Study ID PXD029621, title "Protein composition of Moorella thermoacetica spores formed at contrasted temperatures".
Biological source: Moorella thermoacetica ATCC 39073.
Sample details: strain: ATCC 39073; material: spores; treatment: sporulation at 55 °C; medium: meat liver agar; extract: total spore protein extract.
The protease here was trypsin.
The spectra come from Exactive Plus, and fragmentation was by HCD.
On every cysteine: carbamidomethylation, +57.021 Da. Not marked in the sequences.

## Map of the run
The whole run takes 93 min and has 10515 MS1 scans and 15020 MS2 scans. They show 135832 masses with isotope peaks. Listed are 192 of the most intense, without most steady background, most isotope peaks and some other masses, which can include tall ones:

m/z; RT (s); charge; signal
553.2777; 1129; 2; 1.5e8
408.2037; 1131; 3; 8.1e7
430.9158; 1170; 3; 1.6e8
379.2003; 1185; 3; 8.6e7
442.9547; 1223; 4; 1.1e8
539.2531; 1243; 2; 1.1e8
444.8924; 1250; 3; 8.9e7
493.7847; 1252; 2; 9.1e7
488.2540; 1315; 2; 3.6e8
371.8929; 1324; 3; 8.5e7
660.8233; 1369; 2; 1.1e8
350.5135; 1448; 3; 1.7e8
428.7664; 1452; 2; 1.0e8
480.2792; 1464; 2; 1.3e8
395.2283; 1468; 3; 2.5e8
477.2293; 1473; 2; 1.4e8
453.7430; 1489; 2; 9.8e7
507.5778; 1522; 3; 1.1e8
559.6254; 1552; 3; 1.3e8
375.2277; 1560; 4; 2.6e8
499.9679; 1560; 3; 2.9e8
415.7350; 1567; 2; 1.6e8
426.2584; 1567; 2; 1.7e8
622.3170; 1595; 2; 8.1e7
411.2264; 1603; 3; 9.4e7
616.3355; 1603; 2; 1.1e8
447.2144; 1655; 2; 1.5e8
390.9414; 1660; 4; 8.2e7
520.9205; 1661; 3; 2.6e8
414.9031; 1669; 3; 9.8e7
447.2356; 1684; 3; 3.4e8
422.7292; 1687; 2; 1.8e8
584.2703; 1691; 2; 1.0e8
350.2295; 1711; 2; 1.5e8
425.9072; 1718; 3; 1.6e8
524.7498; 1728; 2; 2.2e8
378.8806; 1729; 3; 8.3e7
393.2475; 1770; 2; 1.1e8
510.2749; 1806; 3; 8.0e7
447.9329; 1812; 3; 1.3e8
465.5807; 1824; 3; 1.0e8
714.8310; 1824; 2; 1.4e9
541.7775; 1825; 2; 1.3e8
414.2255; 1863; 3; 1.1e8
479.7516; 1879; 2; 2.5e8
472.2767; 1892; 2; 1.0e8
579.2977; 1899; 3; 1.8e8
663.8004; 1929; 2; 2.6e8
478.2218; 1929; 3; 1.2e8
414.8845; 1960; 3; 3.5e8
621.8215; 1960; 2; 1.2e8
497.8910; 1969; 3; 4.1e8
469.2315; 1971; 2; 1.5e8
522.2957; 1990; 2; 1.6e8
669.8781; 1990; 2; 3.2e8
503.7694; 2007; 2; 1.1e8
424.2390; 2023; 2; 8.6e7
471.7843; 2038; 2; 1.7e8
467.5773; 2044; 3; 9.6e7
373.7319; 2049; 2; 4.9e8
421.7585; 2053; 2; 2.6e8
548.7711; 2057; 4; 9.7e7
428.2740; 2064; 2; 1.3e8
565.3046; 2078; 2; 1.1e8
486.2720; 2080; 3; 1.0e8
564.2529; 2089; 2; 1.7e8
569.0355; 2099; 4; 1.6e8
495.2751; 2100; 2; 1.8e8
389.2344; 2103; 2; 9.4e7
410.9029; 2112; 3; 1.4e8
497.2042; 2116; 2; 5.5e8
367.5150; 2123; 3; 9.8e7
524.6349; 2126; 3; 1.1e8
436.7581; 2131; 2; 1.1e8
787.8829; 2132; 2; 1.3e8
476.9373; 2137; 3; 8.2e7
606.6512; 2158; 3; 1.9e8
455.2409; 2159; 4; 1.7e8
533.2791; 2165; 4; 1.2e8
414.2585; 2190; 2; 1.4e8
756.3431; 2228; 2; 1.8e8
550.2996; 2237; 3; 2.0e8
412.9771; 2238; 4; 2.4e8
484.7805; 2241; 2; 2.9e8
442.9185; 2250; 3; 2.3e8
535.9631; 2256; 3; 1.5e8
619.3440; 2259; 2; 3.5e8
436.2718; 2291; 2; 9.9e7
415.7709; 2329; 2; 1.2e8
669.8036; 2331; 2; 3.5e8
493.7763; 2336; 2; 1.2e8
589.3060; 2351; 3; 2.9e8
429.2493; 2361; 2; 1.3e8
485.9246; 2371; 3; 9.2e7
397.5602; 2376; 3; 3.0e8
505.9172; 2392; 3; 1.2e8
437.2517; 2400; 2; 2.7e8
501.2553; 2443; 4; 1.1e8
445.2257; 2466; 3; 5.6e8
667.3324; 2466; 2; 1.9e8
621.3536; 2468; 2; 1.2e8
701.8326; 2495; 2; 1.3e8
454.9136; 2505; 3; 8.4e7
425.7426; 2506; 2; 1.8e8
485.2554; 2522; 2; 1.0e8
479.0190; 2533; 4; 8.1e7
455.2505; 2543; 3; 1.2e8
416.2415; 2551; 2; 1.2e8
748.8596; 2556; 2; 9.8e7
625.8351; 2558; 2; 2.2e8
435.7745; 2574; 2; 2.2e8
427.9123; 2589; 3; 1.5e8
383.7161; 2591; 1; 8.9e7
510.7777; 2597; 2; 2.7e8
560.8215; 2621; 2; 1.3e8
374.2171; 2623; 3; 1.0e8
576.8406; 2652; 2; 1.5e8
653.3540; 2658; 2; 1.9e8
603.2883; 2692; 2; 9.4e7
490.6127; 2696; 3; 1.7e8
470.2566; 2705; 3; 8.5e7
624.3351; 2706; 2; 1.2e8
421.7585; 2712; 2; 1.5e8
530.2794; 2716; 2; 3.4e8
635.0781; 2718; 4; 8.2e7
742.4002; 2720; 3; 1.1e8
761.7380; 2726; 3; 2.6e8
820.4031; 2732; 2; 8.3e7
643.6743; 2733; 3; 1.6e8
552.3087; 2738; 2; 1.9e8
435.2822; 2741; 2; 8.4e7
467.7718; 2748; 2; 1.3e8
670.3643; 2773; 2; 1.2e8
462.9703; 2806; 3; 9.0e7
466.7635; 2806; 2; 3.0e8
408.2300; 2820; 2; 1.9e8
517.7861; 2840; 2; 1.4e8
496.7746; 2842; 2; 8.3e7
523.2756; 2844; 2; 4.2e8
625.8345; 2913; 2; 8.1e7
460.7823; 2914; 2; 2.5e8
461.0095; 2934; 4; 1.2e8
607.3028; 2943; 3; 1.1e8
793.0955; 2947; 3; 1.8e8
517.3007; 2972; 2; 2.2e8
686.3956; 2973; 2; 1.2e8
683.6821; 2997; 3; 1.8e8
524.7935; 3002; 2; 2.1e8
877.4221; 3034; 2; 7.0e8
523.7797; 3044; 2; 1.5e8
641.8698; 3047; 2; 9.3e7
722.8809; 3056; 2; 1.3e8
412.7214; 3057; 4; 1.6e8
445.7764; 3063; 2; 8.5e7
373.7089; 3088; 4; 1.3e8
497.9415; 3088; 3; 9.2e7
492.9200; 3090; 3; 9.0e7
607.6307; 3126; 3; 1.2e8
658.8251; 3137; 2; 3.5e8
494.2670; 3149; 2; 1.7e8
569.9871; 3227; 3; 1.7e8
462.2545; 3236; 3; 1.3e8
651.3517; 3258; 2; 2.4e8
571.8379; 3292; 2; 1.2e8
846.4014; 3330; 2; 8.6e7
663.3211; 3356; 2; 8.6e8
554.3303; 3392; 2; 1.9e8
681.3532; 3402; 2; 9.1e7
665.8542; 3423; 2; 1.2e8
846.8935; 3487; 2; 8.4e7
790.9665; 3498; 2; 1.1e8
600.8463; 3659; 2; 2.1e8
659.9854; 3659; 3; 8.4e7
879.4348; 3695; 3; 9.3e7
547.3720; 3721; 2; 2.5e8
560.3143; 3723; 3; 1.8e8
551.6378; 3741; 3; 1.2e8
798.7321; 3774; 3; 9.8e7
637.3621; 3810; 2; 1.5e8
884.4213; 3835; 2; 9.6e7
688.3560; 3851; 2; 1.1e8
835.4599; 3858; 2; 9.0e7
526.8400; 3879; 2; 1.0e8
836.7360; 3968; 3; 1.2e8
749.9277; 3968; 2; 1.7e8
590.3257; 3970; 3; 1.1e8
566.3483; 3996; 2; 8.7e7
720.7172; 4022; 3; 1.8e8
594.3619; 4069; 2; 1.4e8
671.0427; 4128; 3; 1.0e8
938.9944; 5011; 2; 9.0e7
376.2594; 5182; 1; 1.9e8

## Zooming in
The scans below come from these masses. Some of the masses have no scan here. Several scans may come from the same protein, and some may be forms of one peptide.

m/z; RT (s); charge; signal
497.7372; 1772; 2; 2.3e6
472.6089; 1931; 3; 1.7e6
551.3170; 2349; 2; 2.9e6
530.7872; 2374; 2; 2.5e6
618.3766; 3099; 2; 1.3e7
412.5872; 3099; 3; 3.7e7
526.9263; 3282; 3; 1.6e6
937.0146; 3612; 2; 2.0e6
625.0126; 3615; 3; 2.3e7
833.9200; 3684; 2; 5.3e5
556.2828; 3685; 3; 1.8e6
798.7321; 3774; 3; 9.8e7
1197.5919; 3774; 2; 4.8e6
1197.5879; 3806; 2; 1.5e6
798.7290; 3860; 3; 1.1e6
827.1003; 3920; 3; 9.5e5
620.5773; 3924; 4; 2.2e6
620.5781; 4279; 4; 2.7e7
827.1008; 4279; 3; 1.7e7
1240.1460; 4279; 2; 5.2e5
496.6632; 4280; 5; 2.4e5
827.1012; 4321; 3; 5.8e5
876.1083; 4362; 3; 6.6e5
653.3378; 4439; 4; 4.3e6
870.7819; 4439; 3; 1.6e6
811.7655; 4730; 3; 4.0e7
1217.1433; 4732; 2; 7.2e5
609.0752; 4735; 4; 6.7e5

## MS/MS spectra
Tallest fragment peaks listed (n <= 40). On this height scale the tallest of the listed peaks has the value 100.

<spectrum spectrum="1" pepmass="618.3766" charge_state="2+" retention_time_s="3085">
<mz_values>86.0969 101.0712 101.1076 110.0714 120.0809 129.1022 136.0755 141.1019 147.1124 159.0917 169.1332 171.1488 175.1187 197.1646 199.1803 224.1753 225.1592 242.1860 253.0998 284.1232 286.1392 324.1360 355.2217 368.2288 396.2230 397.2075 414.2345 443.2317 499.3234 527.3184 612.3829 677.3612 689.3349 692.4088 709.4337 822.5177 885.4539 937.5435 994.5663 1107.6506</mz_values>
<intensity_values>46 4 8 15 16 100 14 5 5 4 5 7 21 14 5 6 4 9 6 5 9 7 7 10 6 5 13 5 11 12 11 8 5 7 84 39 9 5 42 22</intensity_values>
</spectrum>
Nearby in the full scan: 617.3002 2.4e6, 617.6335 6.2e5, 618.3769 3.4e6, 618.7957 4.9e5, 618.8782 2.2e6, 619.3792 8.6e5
Assignment: KLGDLPPILNR - confident, 99%
Fragment annotation: 86.0969 Imm-L/I, 101.1076 a1, 175.1187 y1, 224.1753 b2-H2O, 225.1592 b2-NH3, 242.1860 b2, 286.1392 LGD internal, 355.2217 y6^2, 396.2230 b4-H2O, 397.2075 b4-NH3, 414.2345 b4, 499.3234 a5, 527.3184 b5, 612.3829 y5, 692.4088 y6-NH3, 709.4337 y6, 822.5177 y7, 937.5435 y8, 994.5663 y9, 1107.6506 y10

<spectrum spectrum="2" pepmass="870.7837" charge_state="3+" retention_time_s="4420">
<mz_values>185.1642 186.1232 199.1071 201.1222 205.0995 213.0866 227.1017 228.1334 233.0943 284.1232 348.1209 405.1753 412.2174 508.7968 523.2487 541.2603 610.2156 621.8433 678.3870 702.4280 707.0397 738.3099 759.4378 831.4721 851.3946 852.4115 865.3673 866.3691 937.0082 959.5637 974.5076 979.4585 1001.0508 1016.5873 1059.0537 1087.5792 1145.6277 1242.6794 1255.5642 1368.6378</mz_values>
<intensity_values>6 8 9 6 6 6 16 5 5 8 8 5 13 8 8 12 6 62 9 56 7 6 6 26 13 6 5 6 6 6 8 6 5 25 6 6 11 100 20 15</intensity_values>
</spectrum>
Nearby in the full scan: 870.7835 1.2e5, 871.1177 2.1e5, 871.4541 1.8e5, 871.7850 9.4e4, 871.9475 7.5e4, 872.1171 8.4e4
Assignment: MTDFDKIFEGAIPEGKEPVALFR - confident, 99%
Fragment annotation: 186.1232 GK internal, 199.1071 PE-CO internal, 205.0995 a2, 227.1017 PE internal, 233.0943 b2, 284.1232 PEG internal, 348.1209 b3, 405.1753 FEGA internal, 412.2174 PEGK internal, 508.7968 y9^2, 541.2603 PEGKE internal, 610.2156 b5, 621.8433 y11^2, 678.3870 y12^2, 702.4280 y6, 738.3099 b6, 831.4721 y7, 851.3946 b7, 937.0082 y17^2, 959.5637 y8, 1001.0508 y18^2, 1016.5873 y9, 1145.6277 y10, 1242.6794 y11, 1255.5642 b11, 1368.6378 b12

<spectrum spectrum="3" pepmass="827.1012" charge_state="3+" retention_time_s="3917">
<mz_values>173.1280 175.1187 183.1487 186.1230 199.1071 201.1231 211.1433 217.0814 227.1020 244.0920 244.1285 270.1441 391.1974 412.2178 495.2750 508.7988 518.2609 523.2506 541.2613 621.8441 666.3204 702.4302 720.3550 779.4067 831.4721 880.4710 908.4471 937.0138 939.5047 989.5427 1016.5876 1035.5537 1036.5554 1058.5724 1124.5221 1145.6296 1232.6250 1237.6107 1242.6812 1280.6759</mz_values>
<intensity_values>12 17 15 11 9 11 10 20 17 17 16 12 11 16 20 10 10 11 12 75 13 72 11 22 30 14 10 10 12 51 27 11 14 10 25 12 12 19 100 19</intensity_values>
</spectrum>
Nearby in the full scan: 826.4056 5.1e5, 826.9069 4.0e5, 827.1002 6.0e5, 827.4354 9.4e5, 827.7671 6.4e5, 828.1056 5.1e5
Compared with scan 2, the neutral mass is about 131.05 Da lighter. Shared peaks include that scan's y6, y7, y9, y9^2, y10, y11, y11^2 and y17^2. Shifted by that mass: that scan's b7 to 720.3550 (b6 here), b11 to 1124.5221 (b10 here), b12 to 1237.6107 (b11 here).
Assignment: TDFDKIFEGAIPEGKEPVALFR - confident, 99%
Fragment annotation: 175.1187 y1, 183.1487 IP-CO internal, 186.1230 GK internal, 199.1071 PE-CO internal, 211.1433 IP internal, 217.0814 b2, 227.1020 PE internal, 244.1285 DK internal, 391.1974 FDK internal, 412.2178 PEGK internal, 508.7988 y9^2, 541.2613 PEGKE internal, 621.8441 y11^2, 702.4302 y6, 720.3550 b6, 831.4721 y7, 880.4710 y16^2, 937.0138 y17^2, 1016.5876 y9, 1058.5724 y19^2, 1124.5221 b10, 1145.6296 y10, 1237.6107 b11, 1242.6812 y11

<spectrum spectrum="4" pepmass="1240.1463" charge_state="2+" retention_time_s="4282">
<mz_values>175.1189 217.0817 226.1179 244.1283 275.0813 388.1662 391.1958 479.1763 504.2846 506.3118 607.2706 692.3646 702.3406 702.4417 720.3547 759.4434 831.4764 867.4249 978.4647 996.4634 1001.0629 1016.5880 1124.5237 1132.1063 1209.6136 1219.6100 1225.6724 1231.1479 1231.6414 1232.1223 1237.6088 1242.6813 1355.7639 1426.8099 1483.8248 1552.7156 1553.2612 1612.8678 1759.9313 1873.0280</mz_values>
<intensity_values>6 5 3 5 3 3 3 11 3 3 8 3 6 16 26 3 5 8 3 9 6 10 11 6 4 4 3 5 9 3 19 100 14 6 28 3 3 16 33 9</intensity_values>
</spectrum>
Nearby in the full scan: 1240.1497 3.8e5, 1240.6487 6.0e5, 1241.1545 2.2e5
Same neutral mass as scan 3, at another charge, but 6 min later. Shared peaks include scan 3's b2, b6, b10, b11, y1, y7, y9 and y11.
Assignment: TDFDKIFEGAIPEGKEPVALFR - confident, 99%
Fragment annotation: 175.1189 y1, 217.0817 b2, 244.1283 DK internal, 391.1958 FDK internal, 479.1763 b4, 504.2846 FDKI internal, 506.3118 y4, 607.2706 b5, 692.3646 a6, 702.3406 b6-H2O, 720.3547 b6, 831.4764 y7, 867.4249 b7, 978.4647 b8-H2O, 996.4634 b8, 1001.0629 y18^2, 1016.5880 y9, 1124.5237 b10, 1132.1063 y20^2, 1209.6136 a11, 1219.6100 b11-H2O, 1231.1479 precursor-H2O^2, 1231.6414 precursor-NH3^2, 1237.6088 b11, 1242.6813 y11, 1355.7639 y12, 1426.8099 y13, 1483.8248 y14, 1612.8678 y15, 1759.9313 y16, 1873.0280 y17

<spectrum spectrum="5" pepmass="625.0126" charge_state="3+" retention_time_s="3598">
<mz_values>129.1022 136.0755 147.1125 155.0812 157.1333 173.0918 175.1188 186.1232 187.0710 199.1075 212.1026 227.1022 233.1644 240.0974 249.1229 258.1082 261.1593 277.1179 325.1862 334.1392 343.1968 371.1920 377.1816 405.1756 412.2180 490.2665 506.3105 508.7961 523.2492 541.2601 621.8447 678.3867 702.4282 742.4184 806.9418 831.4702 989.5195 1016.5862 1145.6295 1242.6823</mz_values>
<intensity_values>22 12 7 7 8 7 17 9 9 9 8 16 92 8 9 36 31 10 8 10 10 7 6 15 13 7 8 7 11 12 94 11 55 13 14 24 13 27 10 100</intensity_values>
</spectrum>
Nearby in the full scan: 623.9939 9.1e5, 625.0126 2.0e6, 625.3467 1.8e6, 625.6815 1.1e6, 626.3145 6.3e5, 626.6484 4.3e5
Against scan 4, the neutral mass is about 606.26 Da lighter. The peaks in common include that scan's y1, y4, y7, y9 and y11. Shifted by that mass: that scan's b7 to 261.1593 (b2 here).
Assignment: IFEGAIPEGKEPVALFR - confident, 99%
Fragment annotation: 175.1188 y1, 186.1232 GK internal, 187.0710 EG internal, 199.1075 PE-CO internal, 227.1022 PE internal, 233.1644 a2, 240.0974 EGA-H2O internal, 249.1229 FE-CO internal, 258.1082 EGA internal, 261.1593 b2, 277.1179 FE internal, 334.1392 FEG internal, 371.1920 EGAI internal, 405.1756 FEGA internal, 412.2180 PEGK internal, 506.3105 y4, 508.7961 y9^2, 541.2601 PEGKE internal, 621.8447 y11^2, 678.3867 y12^2, 702.4282 y6, 742.4184 y14^2, 806.9418 y15^2, 831.4702 y7, 1016.5862 y9, 1145.6295 y10, 1242.6823 y11

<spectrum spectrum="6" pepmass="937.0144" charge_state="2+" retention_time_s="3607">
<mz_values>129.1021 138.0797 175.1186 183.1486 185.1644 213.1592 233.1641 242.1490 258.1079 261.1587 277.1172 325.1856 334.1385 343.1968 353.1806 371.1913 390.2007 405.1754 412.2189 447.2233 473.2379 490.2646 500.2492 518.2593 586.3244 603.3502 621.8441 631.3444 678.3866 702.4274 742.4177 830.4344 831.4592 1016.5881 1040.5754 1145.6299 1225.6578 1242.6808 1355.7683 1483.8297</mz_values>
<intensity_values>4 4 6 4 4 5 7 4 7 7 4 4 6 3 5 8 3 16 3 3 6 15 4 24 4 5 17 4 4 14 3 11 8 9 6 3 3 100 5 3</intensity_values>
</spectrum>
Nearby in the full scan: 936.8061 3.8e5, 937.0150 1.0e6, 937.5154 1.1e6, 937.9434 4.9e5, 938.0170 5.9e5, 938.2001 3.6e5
Same neutral mass as scan 5, at another charge and at about the same time. The peaks in common include that scan's y1, y6, y9, y10, y11, y11^2, y12^2 and y14^2.
Assignment: IFEGAIPEGKEPVALFR - confident, 99%
Fragment annotation: 175.1186 y1, 233.1641 a2, 242.1490 GAI internal, 258.1079 EGA internal, 261.1587 b2, 277.1172 FE internal, 334.1385 FEG internal, 371.1913 EGAI internal, 390.2007 b3, 405.1754 FEGA internal, 412.2189 PEGK internal, 447.2233 b4, 490.2646 a5, 500.2492 b5-H2O, 518.2593 b5, 603.3502 a6, 621.8441 y11^2, 631.3444 b6, 678.3866 y12^2, 702.4274 y6, 742.4177 y14^2, 1016.5881 y9, 1145.6299 y10, 1225.6578 y11-NH3, 1242.6808 y11, 1355.7683 y12, 1483.8297 y14

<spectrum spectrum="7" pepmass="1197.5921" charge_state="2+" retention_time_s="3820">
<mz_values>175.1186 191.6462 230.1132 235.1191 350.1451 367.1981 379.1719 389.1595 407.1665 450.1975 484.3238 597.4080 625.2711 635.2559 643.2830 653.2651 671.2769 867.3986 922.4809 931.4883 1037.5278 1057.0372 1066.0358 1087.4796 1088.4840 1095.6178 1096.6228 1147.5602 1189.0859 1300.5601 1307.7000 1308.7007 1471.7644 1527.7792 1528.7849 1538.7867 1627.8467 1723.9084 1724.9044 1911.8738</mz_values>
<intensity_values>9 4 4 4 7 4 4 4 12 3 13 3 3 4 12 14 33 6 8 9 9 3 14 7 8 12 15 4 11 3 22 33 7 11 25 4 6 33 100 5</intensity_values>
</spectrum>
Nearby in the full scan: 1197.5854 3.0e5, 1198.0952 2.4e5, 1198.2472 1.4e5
Assignment: TYGPDHPVGYPDTAYYLPVIR - probable, 90%
Fragment annotation: 175.1186 y1, 350.1451 PDH internal, 407.1665 GPDH internal, 484.3238 y4, 597.4080 y5, 643.2830 a6, 653.2651 b6-H2O, 671.2769 b6, 867.3986 b8, 1087.4796 b10, 1088.4840 b10 isotope, 1095.6178 y9, 1096.6228 y9 isotope, 1189.0859 precursor-NH3^2, 1307.7000 y11, 1308.7007 y11 isotope, 1527.7792 y13, 1723.9084 y15

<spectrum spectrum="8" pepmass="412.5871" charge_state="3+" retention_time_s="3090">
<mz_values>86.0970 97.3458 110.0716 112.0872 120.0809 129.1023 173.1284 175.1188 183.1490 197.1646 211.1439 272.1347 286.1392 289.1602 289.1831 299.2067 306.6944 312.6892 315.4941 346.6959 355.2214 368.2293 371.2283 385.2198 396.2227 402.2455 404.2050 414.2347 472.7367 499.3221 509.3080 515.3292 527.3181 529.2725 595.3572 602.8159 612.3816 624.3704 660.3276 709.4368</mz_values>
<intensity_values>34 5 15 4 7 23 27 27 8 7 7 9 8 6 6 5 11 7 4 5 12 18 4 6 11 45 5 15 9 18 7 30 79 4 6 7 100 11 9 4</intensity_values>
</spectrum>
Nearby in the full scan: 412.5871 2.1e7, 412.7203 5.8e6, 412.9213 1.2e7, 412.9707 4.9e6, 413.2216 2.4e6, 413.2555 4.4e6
Same neutral mass as scan 1, at another charge and at about the same time. Recurring here: scan 1's b4, b5, y1, y5, y6 and y6^2.
Assignment: KLGDLPPILNR - confident, 99%
Fragment annotation: 86.0970 Imm-L/I, 112.0872 Imm-R-NH3, 175.1188 y1, 183.1490 LP-CO internal, 211.1439 LP internal, 272.1347 y2-NH3, 286.1392 LGD internal, 289.1602 y2, 299.2067 b3, 306.6944 y5^2, 312.6892 b6^2, 355.2214 y6^2, 385.2198 y3-NH3, 396.2227 b4-H2O, 402.2455 y3, 414.2347 b4, 499.3221 a5, 509.3080 b5-H2O, 515.3292 y4, 527.3181 b5, 595.3572 y5-NH3, 612.3816 y5, 624.3704 b6, 709.4368 y6

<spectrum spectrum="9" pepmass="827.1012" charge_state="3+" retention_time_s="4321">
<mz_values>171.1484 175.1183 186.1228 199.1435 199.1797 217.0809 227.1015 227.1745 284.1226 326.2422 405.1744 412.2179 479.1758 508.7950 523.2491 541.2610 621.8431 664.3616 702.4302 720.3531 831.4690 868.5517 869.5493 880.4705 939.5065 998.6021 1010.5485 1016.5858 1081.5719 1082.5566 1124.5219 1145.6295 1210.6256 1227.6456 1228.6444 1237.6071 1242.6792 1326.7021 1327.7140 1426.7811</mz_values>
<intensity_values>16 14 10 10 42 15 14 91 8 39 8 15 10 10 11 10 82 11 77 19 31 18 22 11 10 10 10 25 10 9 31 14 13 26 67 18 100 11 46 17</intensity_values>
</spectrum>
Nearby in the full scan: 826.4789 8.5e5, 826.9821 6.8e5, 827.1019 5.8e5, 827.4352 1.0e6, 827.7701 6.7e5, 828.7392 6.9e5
Same precursor as scan 3, but 7 min later. Recurring here: that scan's y6, y7, y9, y9^2, y10, y11, y11^2 and y16^2.
Assignment: TDFDKIFEGAIPEGKEPVALFR - confident, 99%
Fragment annotation: 175.1183 y1, 186.1228 GK internal, 217.0809 b2, 227.1015 PE internal, 284.1226 PEG internal, 405.1744 FEGA internal, 412.2179 PEGK internal, 479.1758 b4, 508.7950 y9^2, 541.2610 PEGKE internal, 621.8431 y11^2, 702.4302 y6, 720.3531 b6, 831.4690 y7, 880.4705 y16^2, 1016.5858 y9, 1124.5219 b10, 1145.6295 y10, 1237.6071 b11, 1242.6792 y11
Likely co-fragmented peptide: ILVVDDEPAIVELVK [z=2] - 227.1745 b2, 326.2422 b3, 868.5517 y8, 1227.6456 y11, 1326.7021 y12

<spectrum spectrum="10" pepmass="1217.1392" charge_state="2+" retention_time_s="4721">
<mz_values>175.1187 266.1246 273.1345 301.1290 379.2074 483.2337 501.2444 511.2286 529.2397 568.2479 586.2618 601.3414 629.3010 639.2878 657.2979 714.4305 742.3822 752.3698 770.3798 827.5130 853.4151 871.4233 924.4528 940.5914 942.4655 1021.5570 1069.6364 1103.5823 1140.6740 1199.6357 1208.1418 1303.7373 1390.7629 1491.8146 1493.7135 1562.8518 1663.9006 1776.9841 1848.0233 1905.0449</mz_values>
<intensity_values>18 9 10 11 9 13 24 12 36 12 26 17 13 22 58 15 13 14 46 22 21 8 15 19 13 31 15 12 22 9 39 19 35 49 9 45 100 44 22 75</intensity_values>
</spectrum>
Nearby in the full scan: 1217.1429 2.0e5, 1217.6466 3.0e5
Assignment: EVYHGAITATSYAEILLNQAIR - confident, 99%
Fragment annotation: 175.1187 y1, 266.1246 HGA internal, 273.1345 YH-CO internal, 301.1290 YH internal, 379.2074 HGAI internal, 501.2444 a4, 511.2286 b4-H2O, 529.2397 b4, 568.2479 b5-H2O, 586.2618 b5, 601.3414 y5, 629.3010 a6, 639.2878 b6-H2O, 657.2979 b6, 714.4305 y6, 752.3698 b7-H2O, 770.3798 b7, 827.5130 y7, 853.4151 b8-H2O, 871.4233 b8, 924.4528 b9-H2O, 940.5914 y8, 942.4655 b9, 1021.5570 y19^2, 1069.6364 y9, 1140.6740 y10, 1208.1418 precursor-H2O^2, 1303.7373 y11, 1390.7629 y12, 1491.8146 y13, 1562.8518 y14, 1663.9006 y15, 1776.9841 y16, 1848.0233 y17, 1905.0449 y18

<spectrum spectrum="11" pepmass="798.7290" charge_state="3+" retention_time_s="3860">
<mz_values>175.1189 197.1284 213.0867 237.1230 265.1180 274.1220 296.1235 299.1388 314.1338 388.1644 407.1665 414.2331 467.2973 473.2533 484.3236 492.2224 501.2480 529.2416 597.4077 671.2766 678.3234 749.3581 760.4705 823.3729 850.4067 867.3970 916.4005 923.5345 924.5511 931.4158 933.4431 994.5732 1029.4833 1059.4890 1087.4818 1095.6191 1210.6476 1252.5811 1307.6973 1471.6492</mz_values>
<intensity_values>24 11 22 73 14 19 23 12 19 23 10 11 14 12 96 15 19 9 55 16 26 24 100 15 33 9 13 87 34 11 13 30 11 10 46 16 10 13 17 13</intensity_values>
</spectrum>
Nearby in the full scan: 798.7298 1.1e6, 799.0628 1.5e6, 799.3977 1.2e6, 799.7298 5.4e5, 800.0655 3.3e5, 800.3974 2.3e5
Same neutral mass as scan 7, in a different charge state. Shared peaks include scan 7's b6, b8, b10, y1, y4, y5, y9 and y11.
Assignment: TYGPDHPVGYPDTAYYLPVIR - confident, 99%
Fragment annotation: 175.1189 y1, 197.1284 PV internal, 213.0867 PD internal, 237.1230 a2, 265.1180 b2, 296.1235 PDT-H2O internal, 314.1338 PDT internal, 407.1665 GPDH internal, 467.2973 y4-NH3, 484.3236 y4, 597.4077 y5, 671.2766 b6, 760.4705 y6, 867.3970 b8, 923.5345 y7, 994.5732 y8, 1059.4890 a10, 1087.4818 b10, 1095.6191 y9, 1210.6476 y10, 1307.6973 y11, 1471.6492 b14

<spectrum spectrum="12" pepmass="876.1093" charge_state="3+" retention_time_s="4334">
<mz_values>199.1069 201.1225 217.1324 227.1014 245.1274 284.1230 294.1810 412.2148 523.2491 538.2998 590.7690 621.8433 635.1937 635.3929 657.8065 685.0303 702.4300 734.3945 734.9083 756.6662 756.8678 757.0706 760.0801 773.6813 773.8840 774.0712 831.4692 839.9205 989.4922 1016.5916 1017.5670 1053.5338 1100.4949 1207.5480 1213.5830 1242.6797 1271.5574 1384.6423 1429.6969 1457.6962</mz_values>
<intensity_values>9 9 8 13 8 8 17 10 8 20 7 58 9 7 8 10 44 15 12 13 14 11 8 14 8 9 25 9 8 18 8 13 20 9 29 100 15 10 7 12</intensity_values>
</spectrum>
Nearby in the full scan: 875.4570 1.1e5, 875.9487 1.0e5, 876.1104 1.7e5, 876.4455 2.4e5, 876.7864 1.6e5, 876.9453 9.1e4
Against scan 2, the neutral mass is about 15.98 Da heavier. Recurring here: that scan's y6, y7, y9, y11 and y11^2. Shifted by that mass: scan 2's b11 to 1271.5574, b12 to 1384.6423.
Assignment: M[+15.9949]TDFDKIFEGAIPEGKEPVALFR - possible, 60%
Fragment annotation: 199.1069 PE-CO internal, 227.1014 PE internal, 284.1230 PEG internal, 412.2148 PEGK internal, 621.8433 y11^2, 702.4300 y6, 831.4692 y7, 1016.5916 y9, 1242.6797 y11, 1271.5574 b11, 1384.6423 b12

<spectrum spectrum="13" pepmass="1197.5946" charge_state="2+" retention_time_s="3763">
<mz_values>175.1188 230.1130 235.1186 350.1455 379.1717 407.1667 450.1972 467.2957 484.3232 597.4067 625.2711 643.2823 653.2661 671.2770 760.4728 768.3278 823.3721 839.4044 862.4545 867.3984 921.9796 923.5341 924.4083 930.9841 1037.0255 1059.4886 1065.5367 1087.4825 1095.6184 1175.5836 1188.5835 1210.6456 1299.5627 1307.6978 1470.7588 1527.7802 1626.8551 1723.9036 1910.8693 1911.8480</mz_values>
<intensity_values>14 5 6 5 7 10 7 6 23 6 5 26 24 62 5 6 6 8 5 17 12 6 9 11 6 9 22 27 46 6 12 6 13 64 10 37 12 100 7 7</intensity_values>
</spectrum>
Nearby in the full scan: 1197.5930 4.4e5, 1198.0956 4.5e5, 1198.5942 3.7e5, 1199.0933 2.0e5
The same precursor as scan 7. Shared peaks include that scan's b10, y1, y4, y5, y9, y11, y13 and y15.
Assignment: TYGPDHPVGYPDTAYYLPVIR - confident, 99%
Fragment annotation: 175.1188 y1, 235.1186 HP internal, 350.1455 PDH internal, 407.1667 GPDH internal, 467.2957 y4-NH3, 484.3232 y4, 597.4067 y5, 643.2823 a6, 653.2661 b6-H2O, 671.2770 b6, 760.4728 y6, 768.3278 b7, 839.4044 a8, 862.4545 y15^2, 867.3984 b8, 921.9796 y16-H2O^2, 923.5341 y7, 930.9841 y16^2, 1037.0255 y18^2, 1059.4886 a10, 1065.5367 y19^2, 1087.4825 b10, 1095.6184 y9, 1188.5835 precursor-H2O^2, 1210.6456 y10, 1299.5627 b12, 1307.6978 y11, 1470.7588 y12, 1527.7802 y13, 1626.8551 y14, 1723.9036 y15, 1910.8693 b17

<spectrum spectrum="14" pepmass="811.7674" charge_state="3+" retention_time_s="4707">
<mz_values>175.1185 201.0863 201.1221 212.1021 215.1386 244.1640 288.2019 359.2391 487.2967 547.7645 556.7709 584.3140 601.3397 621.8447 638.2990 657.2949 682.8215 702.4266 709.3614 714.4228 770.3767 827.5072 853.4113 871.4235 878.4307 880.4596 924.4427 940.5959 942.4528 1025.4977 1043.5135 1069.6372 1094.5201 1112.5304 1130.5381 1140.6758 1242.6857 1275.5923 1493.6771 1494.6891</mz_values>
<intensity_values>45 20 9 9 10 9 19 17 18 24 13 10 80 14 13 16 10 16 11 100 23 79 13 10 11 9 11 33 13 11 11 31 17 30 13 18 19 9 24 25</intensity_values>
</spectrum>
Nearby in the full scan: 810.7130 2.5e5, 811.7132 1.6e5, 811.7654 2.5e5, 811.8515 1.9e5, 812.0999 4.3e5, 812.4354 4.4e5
The same neutral mass as scan 10, at another charge and at about the same time. Recurring here: that scan's b9, y1, y5, y6, y7, y8, y9 and y10.
Assignment: EVYHGAITATSYAEILLNQAIR - confident, 99%
Fragment annotation: 175.1185 y1, 201.0863 AE internal, 201.1221 a2, 215.1386 IT internal, 288.2019 y2, 359.2391 y3, 487.2967 y4, 556.7709 b11-H2O^2, 584.3140 y5-NH3, 601.3397 y5, 638.2990 b12-H2O^2, 657.2949 b6, 682.8215 b13^2, 714.4228 y6, 770.3767 b7, 827.5072 y7, 853.4113 b8-H2O, 871.4235 b8, 924.4427 b9-H2O, 940.5959 y8, 942.4528 b9, 1025.4977 b10-H2O, 1043.5135 b10, 1069.6372 y9, 1112.5304 b11-H2O, 1130.5381 b11, 1140.6758 y10, 1275.5923 b12-H2O, 1493.6771 b14, 1494.6891 b14 isotope

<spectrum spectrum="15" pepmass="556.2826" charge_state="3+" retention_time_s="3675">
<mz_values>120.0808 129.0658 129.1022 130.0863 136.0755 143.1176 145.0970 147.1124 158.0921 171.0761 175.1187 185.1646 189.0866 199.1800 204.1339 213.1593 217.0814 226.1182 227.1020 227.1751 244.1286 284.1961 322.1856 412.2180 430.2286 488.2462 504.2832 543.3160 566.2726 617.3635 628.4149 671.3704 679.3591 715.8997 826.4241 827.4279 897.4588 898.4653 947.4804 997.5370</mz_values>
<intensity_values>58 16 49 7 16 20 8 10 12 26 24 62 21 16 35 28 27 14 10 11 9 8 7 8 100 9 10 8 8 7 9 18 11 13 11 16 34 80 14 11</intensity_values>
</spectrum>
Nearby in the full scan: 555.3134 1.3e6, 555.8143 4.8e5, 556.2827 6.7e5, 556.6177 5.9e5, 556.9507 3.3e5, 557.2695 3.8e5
Against scan 4, this peptide measures about 812.45 Da lighter. Recurring here: that scan's b2. Moved by the same mass: that scan's y9 to 204.1339 (y2 here), y11 to 430.2286 (y4 here), y12 to 543.3160 (y5 here), y14 to 671.3704 (y7 here), y16 to 947.4804 (y9 here).
Assignment: TDFDKIFEGAIPEGK - confident, 99%
Fragment annotation: 120.0808 Imm-F, 129.1022 y1-H2O, 130.0863 y1-NH3, 147.1124 y1, 189.0866 a2, 204.1339 y2, 217.0814 b2, 412.2180 y4-H2O, 430.2286 y4, 504.2832 FDKI internal, 543.3160 y5, 671.3704 y7, 947.4804 y9

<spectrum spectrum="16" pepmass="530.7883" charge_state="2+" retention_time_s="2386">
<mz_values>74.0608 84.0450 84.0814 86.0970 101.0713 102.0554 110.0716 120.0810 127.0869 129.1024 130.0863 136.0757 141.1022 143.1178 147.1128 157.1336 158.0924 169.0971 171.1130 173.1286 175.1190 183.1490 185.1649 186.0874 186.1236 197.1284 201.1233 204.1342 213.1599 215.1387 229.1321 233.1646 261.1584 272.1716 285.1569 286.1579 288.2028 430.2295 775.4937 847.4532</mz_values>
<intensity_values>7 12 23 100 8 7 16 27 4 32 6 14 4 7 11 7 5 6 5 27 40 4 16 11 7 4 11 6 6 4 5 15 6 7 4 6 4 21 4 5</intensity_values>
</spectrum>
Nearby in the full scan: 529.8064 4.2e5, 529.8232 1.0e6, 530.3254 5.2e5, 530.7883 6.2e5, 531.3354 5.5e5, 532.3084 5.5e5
Relative to scan 15, this peptide measures about 606.26 Da lighter. The peaks in common include that scan's y1, y2 and y4.
Assignment: IFEGAIPEGK - probable, 90%
Fragment annotation: 84.0450 Imm-E-H2O, 84.0814 Imm-K-NH3, 86.0970 Imm-L/I, 102.0554 Imm-E, 120.0810 Imm-F, 129.1024 y1-H2O, 130.0863 y1-NH3, 147.1128 y1, 186.1236 y2-H2O, 204.1342 y2, 233.1646 a2, 261.1584 b2, 430.2295 y4

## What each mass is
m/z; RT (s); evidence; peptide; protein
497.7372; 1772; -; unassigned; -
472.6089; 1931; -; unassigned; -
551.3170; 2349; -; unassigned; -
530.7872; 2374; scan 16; IFEGAIPEGK; Carbon monoxide dehydrogenase/acetyl-CoA synthase subunit alpha (P27988)
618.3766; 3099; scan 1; KLGDLPPILNR; Carbon monoxide dehydrogenase/acetyl-CoA synthase subunit alpha (P27988)
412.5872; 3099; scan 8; KLGDLPPILNR; Carbon monoxide dehydrogenase/acetyl-CoA synthase subunit alpha (P27988)
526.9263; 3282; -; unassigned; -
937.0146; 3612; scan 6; IFEGAIPEGKEPVALFR; Carbon monoxide dehydrogenase/acetyl-CoA synthase subunit alpha (P27988)
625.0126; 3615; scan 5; IFEGAIPEGKEPVALFR; Carbon monoxide dehydrogenase/acetyl-CoA synthase subunit alpha (P27988)
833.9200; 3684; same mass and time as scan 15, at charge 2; TDFDKIFEGAIPEGK; Carbon monoxide dehydrogenase/acetyl-CoA synthase subunit alpha (P27988)
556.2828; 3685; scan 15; TDFDKIFEGAIPEGK; Carbon monoxide dehydrogenase/acetyl-CoA synthase subunit alpha (P27988)
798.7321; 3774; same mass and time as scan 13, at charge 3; TYGPDHPVGYPDTAYYLPVIR; Carbon monoxide dehydrogenase/acetyl-CoA synthase subunit alpha (P27988)
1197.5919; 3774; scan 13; TYGPDHPVGYPDTAYYLPVIR; Carbon monoxide dehydrogenase/acetyl-CoA synthase subunit alpha (P27988)
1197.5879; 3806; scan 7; TYGPDHPVGYPDTAYYLPVIR; Carbon monoxide dehydrogenase/acetyl-CoA synthase subunit alpha (P27988)
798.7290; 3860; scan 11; TYGPDHPVGYPDTAYYLPVIR; Carbon monoxide dehydrogenase/acetyl-CoA synthase subunit alpha (P27988)
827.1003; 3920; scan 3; TDFDKIFEGAIPEGKEPVALFR; Carbon monoxide dehydrogenase/acetyl-CoA synthase subunit alpha (P27988)
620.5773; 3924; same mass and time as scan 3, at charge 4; TDFDKIFEGAIPEGKEPVALFR; Carbon monoxide dehydrogenase/acetyl-CoA synthase subunit alpha (P27988)
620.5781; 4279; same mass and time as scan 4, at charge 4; TDFDKIFEGAIPEGKEPVALFR; Carbon monoxide dehydrogenase/acetyl-CoA synthase subunit alpha (P27988)
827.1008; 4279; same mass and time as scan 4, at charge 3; TDFDKIFEGAIPEGKEPVALFR; Carbon monoxide dehydrogenase/acetyl-CoA synthase subunit alpha (P27988)
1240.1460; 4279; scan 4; TDFDKIFEGAIPEGKEPVALFR; Carbon monoxide dehydrogenase/acetyl-CoA synthase subunit alpha (P27988)
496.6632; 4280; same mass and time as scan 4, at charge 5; TDFDKIFEGAIPEGKEPVALFR; Carbon monoxide dehydrogenase/acetyl-CoA synthase subunit alpha (P27988)
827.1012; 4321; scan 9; TDFDKIFEGAIPEGKEPVALFR; Carbon monoxide dehydrogenase/acetyl-CoA synthase subunit alpha (P27988)
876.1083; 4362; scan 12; M[+15.9949]TDFDKIFEGAIPEGKEPVALFR (uncertain); Carbon monoxide dehydrogenase/acetyl-CoA synthase subunit alpha (P27988), if the peptide is right
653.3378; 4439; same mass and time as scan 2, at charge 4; MTDFDKIFEGAIPEGKEPVALFR; Carbon monoxide dehydrogenase/acetyl-CoA synthase subunit alpha (P27988)
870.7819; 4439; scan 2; MTDFDKIFEGAIPEGKEPVALFR; Carbon monoxide dehydrogenase/acetyl-CoA synthase subunit alpha (P27988)
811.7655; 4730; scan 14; EVYHGAITATSYAEILLNQAIR; Carbon monoxide dehydrogenase/acetyl-CoA synthase subunit alpha (P27988)
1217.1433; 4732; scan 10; EVYHGAITATSYAEILLNQAIR; Carbon monoxide dehydrogenase/acetyl-CoA synthase subunit alpha (P27988)
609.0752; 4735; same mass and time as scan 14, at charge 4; EVYHGAITATSYAEILLNQAIR; Carbon monoxide dehydrogenase/acetyl-CoA synthase subunit alpha (P27988)

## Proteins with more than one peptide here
- Scans 1, 2, 3, 4, 5, 6, 7, 8, 9, 10, 11, 13, 14, 15 and 16: 8 peptides of Carbon monoxide dehydrogenase/acetyl-CoA synthase subunit alpha (P27988). These scans cover residues 1-66 and 75-85 of its 729 residues. Scan 12 may belong here too.